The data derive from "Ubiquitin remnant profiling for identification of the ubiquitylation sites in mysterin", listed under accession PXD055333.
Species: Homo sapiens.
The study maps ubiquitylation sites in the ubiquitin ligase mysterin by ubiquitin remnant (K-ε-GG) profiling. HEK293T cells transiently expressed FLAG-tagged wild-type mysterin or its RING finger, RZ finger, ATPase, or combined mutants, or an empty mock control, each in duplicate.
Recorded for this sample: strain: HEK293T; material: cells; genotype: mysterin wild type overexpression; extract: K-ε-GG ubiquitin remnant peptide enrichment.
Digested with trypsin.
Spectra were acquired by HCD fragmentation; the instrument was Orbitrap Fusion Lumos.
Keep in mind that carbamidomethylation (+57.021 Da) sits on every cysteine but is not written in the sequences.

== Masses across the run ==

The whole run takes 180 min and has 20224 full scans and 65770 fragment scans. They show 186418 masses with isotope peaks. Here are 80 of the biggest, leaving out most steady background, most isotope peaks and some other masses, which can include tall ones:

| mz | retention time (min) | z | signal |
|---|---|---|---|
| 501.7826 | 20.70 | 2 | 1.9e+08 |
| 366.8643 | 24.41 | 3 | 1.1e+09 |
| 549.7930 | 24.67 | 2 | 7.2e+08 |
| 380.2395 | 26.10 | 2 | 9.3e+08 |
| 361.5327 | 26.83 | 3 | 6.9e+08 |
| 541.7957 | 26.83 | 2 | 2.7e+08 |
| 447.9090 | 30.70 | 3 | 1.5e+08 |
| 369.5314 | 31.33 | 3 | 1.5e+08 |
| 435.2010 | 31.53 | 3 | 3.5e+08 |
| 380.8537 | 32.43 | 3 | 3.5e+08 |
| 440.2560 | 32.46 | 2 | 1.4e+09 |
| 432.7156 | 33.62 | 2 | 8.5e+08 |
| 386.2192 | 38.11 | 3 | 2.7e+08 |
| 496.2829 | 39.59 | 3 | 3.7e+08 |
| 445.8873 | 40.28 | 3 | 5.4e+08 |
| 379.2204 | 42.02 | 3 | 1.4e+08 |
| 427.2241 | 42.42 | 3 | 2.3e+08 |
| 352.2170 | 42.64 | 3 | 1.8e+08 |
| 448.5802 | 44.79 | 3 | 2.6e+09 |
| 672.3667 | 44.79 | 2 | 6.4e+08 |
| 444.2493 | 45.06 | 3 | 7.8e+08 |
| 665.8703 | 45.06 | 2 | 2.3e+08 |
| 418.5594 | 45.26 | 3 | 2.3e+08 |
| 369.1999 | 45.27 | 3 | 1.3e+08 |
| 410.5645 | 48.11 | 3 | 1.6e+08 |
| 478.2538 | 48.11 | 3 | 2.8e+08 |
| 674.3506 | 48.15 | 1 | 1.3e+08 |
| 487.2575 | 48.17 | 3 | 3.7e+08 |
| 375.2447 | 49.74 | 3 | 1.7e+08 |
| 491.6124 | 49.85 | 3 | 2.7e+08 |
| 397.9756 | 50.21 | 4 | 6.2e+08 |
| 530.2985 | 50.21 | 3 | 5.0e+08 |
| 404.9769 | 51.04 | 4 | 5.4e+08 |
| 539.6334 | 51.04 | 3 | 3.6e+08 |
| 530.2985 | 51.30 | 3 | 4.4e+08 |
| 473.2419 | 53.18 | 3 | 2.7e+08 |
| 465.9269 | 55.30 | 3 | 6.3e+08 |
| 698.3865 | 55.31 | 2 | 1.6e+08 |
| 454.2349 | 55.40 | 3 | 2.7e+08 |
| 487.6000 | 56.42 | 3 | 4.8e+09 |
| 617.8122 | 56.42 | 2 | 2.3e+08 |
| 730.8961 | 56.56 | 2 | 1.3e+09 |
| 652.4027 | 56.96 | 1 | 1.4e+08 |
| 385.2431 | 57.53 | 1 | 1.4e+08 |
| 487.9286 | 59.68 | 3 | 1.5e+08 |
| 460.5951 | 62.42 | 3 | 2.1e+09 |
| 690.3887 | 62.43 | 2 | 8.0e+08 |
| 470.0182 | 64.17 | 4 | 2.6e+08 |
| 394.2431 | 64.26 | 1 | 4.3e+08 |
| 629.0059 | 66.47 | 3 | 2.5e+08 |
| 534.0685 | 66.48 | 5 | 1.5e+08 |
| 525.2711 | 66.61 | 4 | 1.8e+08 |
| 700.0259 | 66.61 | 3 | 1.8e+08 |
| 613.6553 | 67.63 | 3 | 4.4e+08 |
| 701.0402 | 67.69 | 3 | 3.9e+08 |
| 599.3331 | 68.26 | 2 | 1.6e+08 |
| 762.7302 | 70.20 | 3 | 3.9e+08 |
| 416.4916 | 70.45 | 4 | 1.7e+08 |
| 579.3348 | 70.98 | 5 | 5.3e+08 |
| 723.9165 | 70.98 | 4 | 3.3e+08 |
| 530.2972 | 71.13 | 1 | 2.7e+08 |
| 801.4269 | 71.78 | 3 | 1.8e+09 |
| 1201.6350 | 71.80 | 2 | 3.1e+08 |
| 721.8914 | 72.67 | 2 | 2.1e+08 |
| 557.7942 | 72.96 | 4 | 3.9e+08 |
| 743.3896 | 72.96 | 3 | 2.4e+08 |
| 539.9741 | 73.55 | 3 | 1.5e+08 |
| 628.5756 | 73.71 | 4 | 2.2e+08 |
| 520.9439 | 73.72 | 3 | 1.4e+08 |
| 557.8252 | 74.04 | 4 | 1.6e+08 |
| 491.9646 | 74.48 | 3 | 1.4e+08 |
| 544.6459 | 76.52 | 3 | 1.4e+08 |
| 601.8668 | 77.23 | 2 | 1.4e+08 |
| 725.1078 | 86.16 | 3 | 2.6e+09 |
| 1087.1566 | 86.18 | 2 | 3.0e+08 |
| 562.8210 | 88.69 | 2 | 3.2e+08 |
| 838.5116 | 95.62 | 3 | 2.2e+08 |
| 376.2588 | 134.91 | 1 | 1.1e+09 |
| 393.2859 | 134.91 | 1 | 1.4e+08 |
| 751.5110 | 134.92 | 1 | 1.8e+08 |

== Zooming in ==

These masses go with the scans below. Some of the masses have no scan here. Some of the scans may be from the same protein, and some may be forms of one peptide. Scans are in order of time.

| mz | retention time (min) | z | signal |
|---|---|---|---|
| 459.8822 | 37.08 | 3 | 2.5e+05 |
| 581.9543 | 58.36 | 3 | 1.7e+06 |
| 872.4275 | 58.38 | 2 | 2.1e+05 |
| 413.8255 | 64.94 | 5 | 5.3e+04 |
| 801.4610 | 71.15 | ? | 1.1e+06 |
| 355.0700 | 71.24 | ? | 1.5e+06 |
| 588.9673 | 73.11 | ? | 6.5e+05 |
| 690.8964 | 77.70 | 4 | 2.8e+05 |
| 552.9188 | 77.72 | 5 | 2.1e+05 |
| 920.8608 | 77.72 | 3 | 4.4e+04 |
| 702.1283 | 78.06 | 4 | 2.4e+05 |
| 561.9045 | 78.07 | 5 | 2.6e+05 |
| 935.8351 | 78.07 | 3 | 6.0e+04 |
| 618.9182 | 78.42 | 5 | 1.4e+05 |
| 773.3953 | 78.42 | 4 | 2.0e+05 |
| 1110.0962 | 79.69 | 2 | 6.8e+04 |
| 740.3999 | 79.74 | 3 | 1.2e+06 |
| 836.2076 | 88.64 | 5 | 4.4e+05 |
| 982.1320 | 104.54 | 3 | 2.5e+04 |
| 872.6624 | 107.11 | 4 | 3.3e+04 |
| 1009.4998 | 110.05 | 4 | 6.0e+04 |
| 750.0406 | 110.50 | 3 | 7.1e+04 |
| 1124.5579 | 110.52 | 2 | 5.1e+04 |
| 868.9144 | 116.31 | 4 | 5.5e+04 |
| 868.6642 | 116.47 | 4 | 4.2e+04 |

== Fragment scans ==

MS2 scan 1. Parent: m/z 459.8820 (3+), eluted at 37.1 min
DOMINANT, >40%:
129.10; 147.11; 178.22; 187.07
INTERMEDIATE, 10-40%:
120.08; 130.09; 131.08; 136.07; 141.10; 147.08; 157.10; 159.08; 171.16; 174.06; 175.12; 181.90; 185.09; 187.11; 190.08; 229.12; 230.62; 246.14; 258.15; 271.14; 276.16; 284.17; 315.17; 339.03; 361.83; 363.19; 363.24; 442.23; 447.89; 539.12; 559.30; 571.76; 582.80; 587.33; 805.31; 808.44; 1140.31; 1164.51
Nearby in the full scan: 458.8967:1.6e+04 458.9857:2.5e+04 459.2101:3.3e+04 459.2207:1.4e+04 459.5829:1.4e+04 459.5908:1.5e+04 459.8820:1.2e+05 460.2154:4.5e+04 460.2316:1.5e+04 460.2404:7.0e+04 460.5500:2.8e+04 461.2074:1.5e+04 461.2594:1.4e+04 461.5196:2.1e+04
Best match: SACK(+114.04)EDIPSEK
ID confidence: almost certain, 99%
From: Astrocytic phosphoprotein PEA-15 (PEA15, Q15121)
Assigned peaks: y1-H2O = 129.10, y1 = 147.11, y4^2 = 230.62, b2 = 159.08, y3 = 363.19, a2 = 131.08, y2-H2O = 258.15, y1-NH3 = 130.09, b6 = 805.31, y2 = 276.16, y4-H2O = 442.23

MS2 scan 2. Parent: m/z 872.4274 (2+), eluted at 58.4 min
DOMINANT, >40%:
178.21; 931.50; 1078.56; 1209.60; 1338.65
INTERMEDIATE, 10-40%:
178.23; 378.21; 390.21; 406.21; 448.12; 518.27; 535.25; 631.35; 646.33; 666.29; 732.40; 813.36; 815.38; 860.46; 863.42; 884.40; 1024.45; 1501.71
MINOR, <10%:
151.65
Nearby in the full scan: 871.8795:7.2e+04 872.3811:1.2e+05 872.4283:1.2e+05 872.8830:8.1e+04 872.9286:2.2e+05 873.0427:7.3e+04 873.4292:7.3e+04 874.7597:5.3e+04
Best match: K(+114.04)YEMFAQTLQQSR
ID confidence: almost certain, 99%
From: Transitional endoplasmic reticulum ATPase (VCP, P55072)
Assigned peaks: y11 = 1338.65, y8 = 931.50, y9 = 1078.56, y10 = 1209.60, y6 = 732.40, b3 = 535.25, y7 = 860.46, b2 = 406.21, y12 = 1501.71, a2 = 378.21, y5 = 631.35, b5 = 813.36, y4 = 518.27, y3 = 390.21, b6 = 884.40, b4 = 666.29, parent-H2O^2 = 863.42

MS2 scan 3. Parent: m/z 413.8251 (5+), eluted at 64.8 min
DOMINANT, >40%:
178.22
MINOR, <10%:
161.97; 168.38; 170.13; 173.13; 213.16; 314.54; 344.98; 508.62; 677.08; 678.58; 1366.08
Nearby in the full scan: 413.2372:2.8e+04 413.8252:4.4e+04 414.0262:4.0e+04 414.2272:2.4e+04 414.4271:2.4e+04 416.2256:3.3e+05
Best match: not identified

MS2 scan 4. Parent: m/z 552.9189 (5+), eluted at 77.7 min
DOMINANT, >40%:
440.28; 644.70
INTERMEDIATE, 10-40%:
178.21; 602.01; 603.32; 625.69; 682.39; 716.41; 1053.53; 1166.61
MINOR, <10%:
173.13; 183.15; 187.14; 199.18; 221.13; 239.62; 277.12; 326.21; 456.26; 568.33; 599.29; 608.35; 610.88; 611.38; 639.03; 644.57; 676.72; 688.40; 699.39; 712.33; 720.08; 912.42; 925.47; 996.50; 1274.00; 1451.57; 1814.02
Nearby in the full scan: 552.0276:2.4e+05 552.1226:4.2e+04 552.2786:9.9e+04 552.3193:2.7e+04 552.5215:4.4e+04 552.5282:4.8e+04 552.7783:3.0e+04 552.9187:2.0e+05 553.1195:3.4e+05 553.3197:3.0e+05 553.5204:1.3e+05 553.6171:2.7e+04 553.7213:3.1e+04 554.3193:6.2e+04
Best match: K(+114.04)NVFIIGATNRPDIIDPAILRPGR
ID confidence: highly likely, 90%
From: Transitional endoplasmic reticulum ATPase (VCP, P55072)
Assigned peaks: y18^3 = 644.70, y8^2 = 440.28, y19^3 = 682.39, b5 = 716.41, b4 = 603.32, y17^3 = 625.69, y16^3 = 602.01, b3 = 456.26, y20^3 = 720.08, b5-NH3 = 699.39, y15^3 = 568.33, y11^2 13C = 611.38, y11^2 = 610.88

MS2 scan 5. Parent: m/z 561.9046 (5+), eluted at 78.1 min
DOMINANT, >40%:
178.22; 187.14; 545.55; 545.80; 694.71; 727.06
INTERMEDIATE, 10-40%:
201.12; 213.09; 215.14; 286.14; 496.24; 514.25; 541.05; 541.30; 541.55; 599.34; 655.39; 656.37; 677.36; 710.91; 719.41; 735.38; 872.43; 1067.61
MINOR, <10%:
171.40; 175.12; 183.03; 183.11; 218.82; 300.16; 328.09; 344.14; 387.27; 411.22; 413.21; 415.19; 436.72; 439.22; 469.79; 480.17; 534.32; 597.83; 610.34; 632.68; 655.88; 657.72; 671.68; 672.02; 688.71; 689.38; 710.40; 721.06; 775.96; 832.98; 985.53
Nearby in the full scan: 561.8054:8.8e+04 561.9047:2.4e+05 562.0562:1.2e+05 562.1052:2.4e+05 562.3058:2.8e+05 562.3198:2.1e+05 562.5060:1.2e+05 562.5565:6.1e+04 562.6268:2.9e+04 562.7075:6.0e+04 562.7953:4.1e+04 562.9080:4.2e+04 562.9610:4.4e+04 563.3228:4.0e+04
Best match: EVDIGIPDATGRLEILQIHTK(+114.04)NMK
ID confidence: highly likely, 90%
From: Transitional endoplasmic reticulum ATPase (VCP, P55072)
Assigned peaks: y18^3 = 727.06, y17^3 = 694.71, y16^3 = 656.37, b5 = 514.25, y6 = 872.43, internal DIG = 286.14, y5 = 735.38, b5-H2O = 496.24, a2 = 201.12, y6^2 = 436.72, y7 = 985.53, b3 = 344.14, b4-H2O = 439.22, y15^3 = 632.68

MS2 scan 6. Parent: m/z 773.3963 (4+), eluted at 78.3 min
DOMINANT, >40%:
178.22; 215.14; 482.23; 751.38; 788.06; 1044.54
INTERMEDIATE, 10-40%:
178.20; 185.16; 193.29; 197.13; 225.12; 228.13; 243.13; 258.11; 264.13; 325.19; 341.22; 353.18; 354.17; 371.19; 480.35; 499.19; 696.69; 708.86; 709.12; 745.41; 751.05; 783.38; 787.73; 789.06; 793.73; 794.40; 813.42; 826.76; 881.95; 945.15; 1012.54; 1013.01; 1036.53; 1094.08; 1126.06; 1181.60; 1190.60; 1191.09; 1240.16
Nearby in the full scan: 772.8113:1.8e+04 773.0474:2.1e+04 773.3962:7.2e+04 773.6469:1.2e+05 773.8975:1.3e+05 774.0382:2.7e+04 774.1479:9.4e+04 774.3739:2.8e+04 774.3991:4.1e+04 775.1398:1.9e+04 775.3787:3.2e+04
Best match: ELQELVQYPVEHPDK(+114.04)FLKFGM(+15.99)TPSK
ID confidence: about even, 50%
Alternatives: ELQELVQYPVEHPDKFLK(+114.04)FGM(+15.99)TPSK (less likely, 25%); ELQELVQYPVEHPDKFLKFGM(+15.99)TPSK(+114.04) (less likely, 15%)
From: Transitional endoplasmic reticulum ATPase (VCP, P55072)
Assigned peaks (first sequence): y17^2 = 1044.54, y18^3 13C = 751.38, a2 = 215.14, b4-H2O = 482.23, b3-H2O = 353.18, internal QE = 258.11, internal VQ = 228.13, y18^3 = 751.05, y17^3 = 696.69, y17-CH4SO^2 = 1012.54, y13^2 = 813.42, y14^2 = 881.95, y18^2 = 1126.06, internal PV = 197.13, y20^3 = 826.76, y19-NH3^2 = 1181.60, b2 = 243.13, y7 = 783.38, b3-NH3 = 354.17, b2-H2O = 225.12, internal LVQ = 341.22, y19^3 = 793.73, b3 = 371.19

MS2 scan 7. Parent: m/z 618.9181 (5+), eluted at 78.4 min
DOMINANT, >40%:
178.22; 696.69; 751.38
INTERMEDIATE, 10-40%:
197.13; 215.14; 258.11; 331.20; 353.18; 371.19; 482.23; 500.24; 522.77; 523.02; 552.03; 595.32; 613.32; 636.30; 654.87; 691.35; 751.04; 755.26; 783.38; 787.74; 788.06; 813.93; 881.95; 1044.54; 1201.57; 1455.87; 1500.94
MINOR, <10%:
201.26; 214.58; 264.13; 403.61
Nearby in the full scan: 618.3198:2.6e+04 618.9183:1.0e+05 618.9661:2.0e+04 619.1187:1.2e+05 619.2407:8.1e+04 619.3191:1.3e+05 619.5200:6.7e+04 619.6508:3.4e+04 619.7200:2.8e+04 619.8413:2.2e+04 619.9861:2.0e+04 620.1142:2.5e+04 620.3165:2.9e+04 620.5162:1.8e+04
Best match: ELQELVQYPVEHPDK(+114.04)FLKFGM(+15.99)TPSK
ID confidence: about even, 50%
Alternatives: ELQELVQYPVEHPDKFLK(+114.04)FGM(+15.99)TPSK (less likely, 35%)
From: Transitional endoplasmic reticulum ATPase (VCP, P55072)
Assigned peaks (first sequence): y17^3 = 696.69, b4 = 500.24, b3-H2O = 353.18, b5-H2O = 595.32, y18^3 = 751.04, y17^2 = 1044.54, y7 = 783.38, b5 = 613.32, a2 = 215.14, b4-H2O = 482.23, b3 = 371.19, y14^2 = 881.95, y6 = 636.30, y3 = 331.20, internal QE = 258.11, internal PV = 197.13

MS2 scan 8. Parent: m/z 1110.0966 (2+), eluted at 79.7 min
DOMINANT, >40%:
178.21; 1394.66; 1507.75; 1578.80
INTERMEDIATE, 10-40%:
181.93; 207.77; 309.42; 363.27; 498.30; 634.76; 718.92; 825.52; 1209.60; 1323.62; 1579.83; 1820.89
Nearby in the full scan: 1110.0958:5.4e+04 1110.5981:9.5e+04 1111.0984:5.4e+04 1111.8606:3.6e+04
Best match: TLLAK(+114.04)AIANECQANFISIK
ID confidence: highly likely, 90%
From: Transitional endoplasmic reticulum ATPase (VCP, P55072)
Assigned peaks: y12 = 1394.66, y14 = 1578.80, y13 = 1507.75, y11 = 1323.62, b7 = 825.52, y10 = 1209.60, internal LAK(+114.04)A = 498.30

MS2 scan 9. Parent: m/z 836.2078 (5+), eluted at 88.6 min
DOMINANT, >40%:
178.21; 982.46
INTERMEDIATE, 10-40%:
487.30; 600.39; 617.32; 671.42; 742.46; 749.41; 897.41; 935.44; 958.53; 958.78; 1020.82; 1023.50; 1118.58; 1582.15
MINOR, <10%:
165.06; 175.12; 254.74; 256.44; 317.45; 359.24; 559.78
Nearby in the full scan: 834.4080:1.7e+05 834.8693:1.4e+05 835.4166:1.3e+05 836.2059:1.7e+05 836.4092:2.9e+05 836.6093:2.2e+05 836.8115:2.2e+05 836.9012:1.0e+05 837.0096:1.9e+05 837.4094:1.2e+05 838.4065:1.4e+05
Best match: NM(+15.99)K(+114.04)LADDVDLEQVANETHGHVGADLAALCSEAALQAIR selected as M+1
ID confidence: highly likely, 85%
From: Transitional endoplasmic reticulum ATPase (VCP, P55072)
Assigned peaks: b27^3 = 982.46, b26^3 = 958.78, y7 = 742.46, y9 = 958.53, y6 = 671.42, y5 = 600.39, b24^3 = 897.41, y10 = 1118.58, b4 = 617.32, y4 = 487.30, y3 = 359.24, y10^2 = 559.78, y1 = 175.12

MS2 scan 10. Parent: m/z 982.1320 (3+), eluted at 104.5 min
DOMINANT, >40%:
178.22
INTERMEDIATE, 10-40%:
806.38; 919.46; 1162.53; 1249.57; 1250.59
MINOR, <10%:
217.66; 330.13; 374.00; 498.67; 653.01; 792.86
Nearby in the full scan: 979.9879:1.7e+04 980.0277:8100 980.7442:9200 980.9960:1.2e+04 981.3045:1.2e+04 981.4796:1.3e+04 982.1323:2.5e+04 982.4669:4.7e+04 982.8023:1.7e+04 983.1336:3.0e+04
Best match: DVDLEFLAK(+114.04)MTNGFSGADLTEICQR
ID confidence: about even, 60%
From: Transitional endoplasmic reticulum ATPase (VCP, P55072), if the peptide is right
Assigned peaks: y10 = 1162.53, y6 = 806.38, y7 = 919.46, y11 = 1249.57, b3 = 330.13

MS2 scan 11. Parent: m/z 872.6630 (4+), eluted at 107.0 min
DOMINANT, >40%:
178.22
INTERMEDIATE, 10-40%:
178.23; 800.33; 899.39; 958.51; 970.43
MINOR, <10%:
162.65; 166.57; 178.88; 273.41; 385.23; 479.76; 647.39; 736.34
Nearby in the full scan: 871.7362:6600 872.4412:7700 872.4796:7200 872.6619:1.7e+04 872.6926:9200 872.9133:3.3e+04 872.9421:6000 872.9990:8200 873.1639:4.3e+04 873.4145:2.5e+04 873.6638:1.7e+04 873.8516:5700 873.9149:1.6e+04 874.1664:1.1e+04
Best match: KK(+114.04)MDLIDLEDETIDAEVMNSLAVTM(+15.99)DDFR
ID confidence: less likely, 30%
Alternatives: K(+114.04)KMDLIDLEDETIDAEVMNSLAVTM(+15.99)DDFR (less likely, 30%)
From: Transitional endoplasmic reticulum ATPase (VCP, P55072), if the peptide is right
Assigned peaks (first sequence): y8 = 970.43, y7 = 899.39, y6 = 800.33, b7 = 958.51, b7^2 = 479.76

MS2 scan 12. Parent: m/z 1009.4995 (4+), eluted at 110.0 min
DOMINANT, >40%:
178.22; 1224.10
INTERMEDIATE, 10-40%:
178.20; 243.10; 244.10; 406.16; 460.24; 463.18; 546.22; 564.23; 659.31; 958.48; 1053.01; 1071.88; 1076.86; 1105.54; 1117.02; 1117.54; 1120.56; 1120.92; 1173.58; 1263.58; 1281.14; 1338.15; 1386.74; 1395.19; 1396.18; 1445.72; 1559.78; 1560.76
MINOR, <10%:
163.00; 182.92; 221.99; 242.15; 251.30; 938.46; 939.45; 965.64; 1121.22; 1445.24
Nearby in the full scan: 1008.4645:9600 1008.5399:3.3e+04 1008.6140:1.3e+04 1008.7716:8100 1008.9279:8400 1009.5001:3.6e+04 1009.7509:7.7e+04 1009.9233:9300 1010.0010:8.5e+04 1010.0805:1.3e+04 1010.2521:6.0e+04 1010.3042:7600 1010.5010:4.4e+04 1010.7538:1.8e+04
Best match: (+42.01)-AEYGTLLQDLTNNITLEDLEQLK(+114.04)SACKEDIPSEK
ID confidence: more likely than not, 80%
Alternatives: (+42.01)-AEYGTLLQDLTNNITLEDLEQLKSACK(+114.04)EDIPSEK (less likely, 10%)
From: Astrocytic phosphoprotein PEA-15 (PEA15, Q15121)
Assigned peaks (first sequence): y20^2 = 1224.10, b6-H2O = 659.31, b5-H2O = 546.22, y4 = 460.24, y19^2 = 1173.58, b5 = 564.23, b2 = 243.10, y18^2 = 1117.02, b3 = 406.16, y11 = 1263.58, b4 = 463.18, y15^2 = 938.46

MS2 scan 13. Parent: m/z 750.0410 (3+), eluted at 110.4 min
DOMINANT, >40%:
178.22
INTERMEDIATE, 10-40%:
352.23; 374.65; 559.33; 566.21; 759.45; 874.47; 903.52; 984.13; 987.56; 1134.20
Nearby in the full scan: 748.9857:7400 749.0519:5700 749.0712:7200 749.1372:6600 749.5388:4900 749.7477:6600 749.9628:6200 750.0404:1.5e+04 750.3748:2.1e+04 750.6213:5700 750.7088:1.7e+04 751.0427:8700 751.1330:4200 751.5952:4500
Best match: (-17.03)-QAAPCVLFFDELDSIAK(+114.04)AR
ID confidence: about even, 60%
From: Transitional endoplasmic reticulum ATPase (VCP, P55072), if the peptide is right
Assigned peaks: y4 = 559.33, y7 = 874.47, y8 = 987.56, y6 = 759.45

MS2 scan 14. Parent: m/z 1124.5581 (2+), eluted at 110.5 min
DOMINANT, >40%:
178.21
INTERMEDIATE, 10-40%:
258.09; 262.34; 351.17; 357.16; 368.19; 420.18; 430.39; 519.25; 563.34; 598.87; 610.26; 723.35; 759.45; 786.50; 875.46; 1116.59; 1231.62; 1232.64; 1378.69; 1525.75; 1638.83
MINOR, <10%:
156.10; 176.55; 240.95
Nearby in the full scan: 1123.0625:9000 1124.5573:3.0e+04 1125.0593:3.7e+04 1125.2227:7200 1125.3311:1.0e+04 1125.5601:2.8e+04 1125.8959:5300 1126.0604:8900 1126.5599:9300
Best match: (-17.03)-QAAPCVLFFDELDSIAK(+114.04)AR
ID confidence: highly likely, 90%
From: Transitional endoplasmic reticulum ATPase (VCP, P55072)
Assigned peaks: y11 = 1378.69, y12 = 1525.75, y13 = 1638.83, y10 = 1231.62, b6 = 610.26, y9 = 1116.59, b7 = 723.35, internal PCV = 357.16, y6 = 759.45, b4 = 351.17

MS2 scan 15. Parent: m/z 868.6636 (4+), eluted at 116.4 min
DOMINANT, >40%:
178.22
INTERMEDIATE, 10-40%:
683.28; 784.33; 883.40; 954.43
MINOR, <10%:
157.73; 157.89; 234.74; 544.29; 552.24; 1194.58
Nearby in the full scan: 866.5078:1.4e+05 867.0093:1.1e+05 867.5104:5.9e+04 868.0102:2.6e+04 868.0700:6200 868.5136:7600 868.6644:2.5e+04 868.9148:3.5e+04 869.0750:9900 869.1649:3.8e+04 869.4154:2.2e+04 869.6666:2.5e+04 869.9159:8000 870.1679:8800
Best match: KK(+114.04)MDLIDLEDETIDAEVMNSLAVTMDDFR
ID confidence: less likely, 30%
Alternatives: K(+114.04)KMDLIDLEDETIDAEVMNSLAVTMDDFR (less likely, 25%)
From: Transitional endoplasmic reticulum ATPase (VCP, P55072), if the peptide is right
Assigned peaks (first sequence): y6 = 784.33, y7 = 883.40, y8 = 954.43, y5 = 683.28, y4 = 552.24

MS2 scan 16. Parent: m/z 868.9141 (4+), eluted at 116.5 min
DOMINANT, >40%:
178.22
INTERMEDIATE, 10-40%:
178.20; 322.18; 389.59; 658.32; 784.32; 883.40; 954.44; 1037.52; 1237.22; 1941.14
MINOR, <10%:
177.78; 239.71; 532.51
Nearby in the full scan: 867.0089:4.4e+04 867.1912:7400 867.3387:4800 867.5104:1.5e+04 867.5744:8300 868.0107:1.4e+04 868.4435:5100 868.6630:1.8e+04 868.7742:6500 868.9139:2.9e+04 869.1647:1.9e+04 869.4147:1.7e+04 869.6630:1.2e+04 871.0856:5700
Best match: KK(+114.04)MDLIDLEDETIDAEVMNSLAVTMDDFR selected as M+1
ID confidence: less likely, 35%
Alternatives: K(+114.04)KMDLIDLEDETIDAEVMNSLAVTMDDFR selected as M+1 (less likely, 25%)
From: Transitional endoplasmic reticulum ATPase (VCP, P55072), if the peptide is right
Assigned peaks (first sequence): y6 = 784.32, y7 = 883.40, y8 = 954.44, y2 = 322.18, b10^2 = 658.32

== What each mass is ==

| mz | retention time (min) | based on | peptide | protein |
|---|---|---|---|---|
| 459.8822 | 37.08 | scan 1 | SACK(+114.04)EDIPSEK | PEA15 |
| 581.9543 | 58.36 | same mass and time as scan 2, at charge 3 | K(+114.04)YEMFAQTLQQSR | VCP |
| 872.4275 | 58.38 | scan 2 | K(+114.04)YEMFAQTLQQSR | VCP |
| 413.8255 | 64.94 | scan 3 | unknown | - |
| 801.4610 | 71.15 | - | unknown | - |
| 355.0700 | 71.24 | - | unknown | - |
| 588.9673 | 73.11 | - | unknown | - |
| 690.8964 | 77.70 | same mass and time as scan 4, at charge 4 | K(+114.04)NVFIIGATNRPDIIDPAILRPGR | VCP |
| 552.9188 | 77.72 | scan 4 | K(+114.04)NVFIIGATNRPDIIDPAILRPGR | VCP |
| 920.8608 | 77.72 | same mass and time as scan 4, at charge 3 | K(+114.04)NVFIIGATNRPDIIDPAILRPGR | VCP |
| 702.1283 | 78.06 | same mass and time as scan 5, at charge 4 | EVDIGIPDATGRLEILQIHTK(+114.04)NMK | VCP |
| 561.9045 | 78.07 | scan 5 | EVDIGIPDATGRLEILQIHTK(+114.04)NMK | VCP |
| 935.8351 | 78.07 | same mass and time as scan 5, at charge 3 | EVDIGIPDATGRLEILQIHTK(+114.04)NMK | VCP |
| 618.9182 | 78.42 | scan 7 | ELQELVQYPVEHPDK(+114.04)FLKFGM(+15.99)TPSK (site uncertain) | VCP |
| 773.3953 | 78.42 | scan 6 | ELQELVQYPVEHPDK(+114.04)FLKFGM(+15.99)TPSK (site uncertain) | VCP |
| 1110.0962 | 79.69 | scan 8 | TLLAK(+114.04)AIANECQANFISIK | VCP |
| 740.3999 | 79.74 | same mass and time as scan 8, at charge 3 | TLLAK(+114.04)AIANECQANFISIK | VCP |
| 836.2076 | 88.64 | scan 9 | NM(+15.99)K(+114.04)LADDVDLEQVANETHGHVGADLAALCSEAALQAIR selected as M+1 | VCP |
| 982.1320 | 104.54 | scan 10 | DVDLEFLAK(+114.04)MTNGFSGADLTEICQR (uncertain) | VCP, if the peptide is right |
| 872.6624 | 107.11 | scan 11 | KK(+114.04)MDLIDLEDETIDAEVMNSLAVTM(+15.99)DDFR (only a guess) | VCP, if the peptide is right |
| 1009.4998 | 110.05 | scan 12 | (+42.01)-AEYGTLLQDLTNNITLEDLEQLK(+114.04)SACKEDIPSEK (site uncertain) | PEA15 |
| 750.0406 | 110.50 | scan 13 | (-17.03)-QAAPCVLFFDELDSIAK(+114.04)AR (uncertain) | VCP, if the peptide is right |
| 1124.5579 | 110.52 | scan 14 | (-17.03)-QAAPCVLFFDELDSIAK(+114.04)AR | VCP |
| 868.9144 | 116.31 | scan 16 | KK(+114.04)MDLIDLEDETIDAEVMNSLAVTMDDFR selected as M+1 (only a guess) | VCP, if the peptide is right |
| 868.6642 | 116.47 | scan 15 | KK(+114.04)MDLIDLEDETIDAEVMNSLAVTMDDFR (only a guess) | VCP, if the peptide is right |

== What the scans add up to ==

- Scans 1 and 12: 2 peptides of Astrocytic phosphoprotein PEA-15 (PEA15, Q15121). These scans cover residues 2-35 of its 130 residues.
- Scans 2, 4, 5, 6, 7, 8, 9 and 14: 7 peptides of Transitional endoplasmic reticulum ATPase (VCP, P55072). These scans cover residues 366-424, 488-512, 525-543, 568-586, 615-638 and 754-766 of its 806 residues. Scans 10, 11, 13, 15 and 16 may belong here too.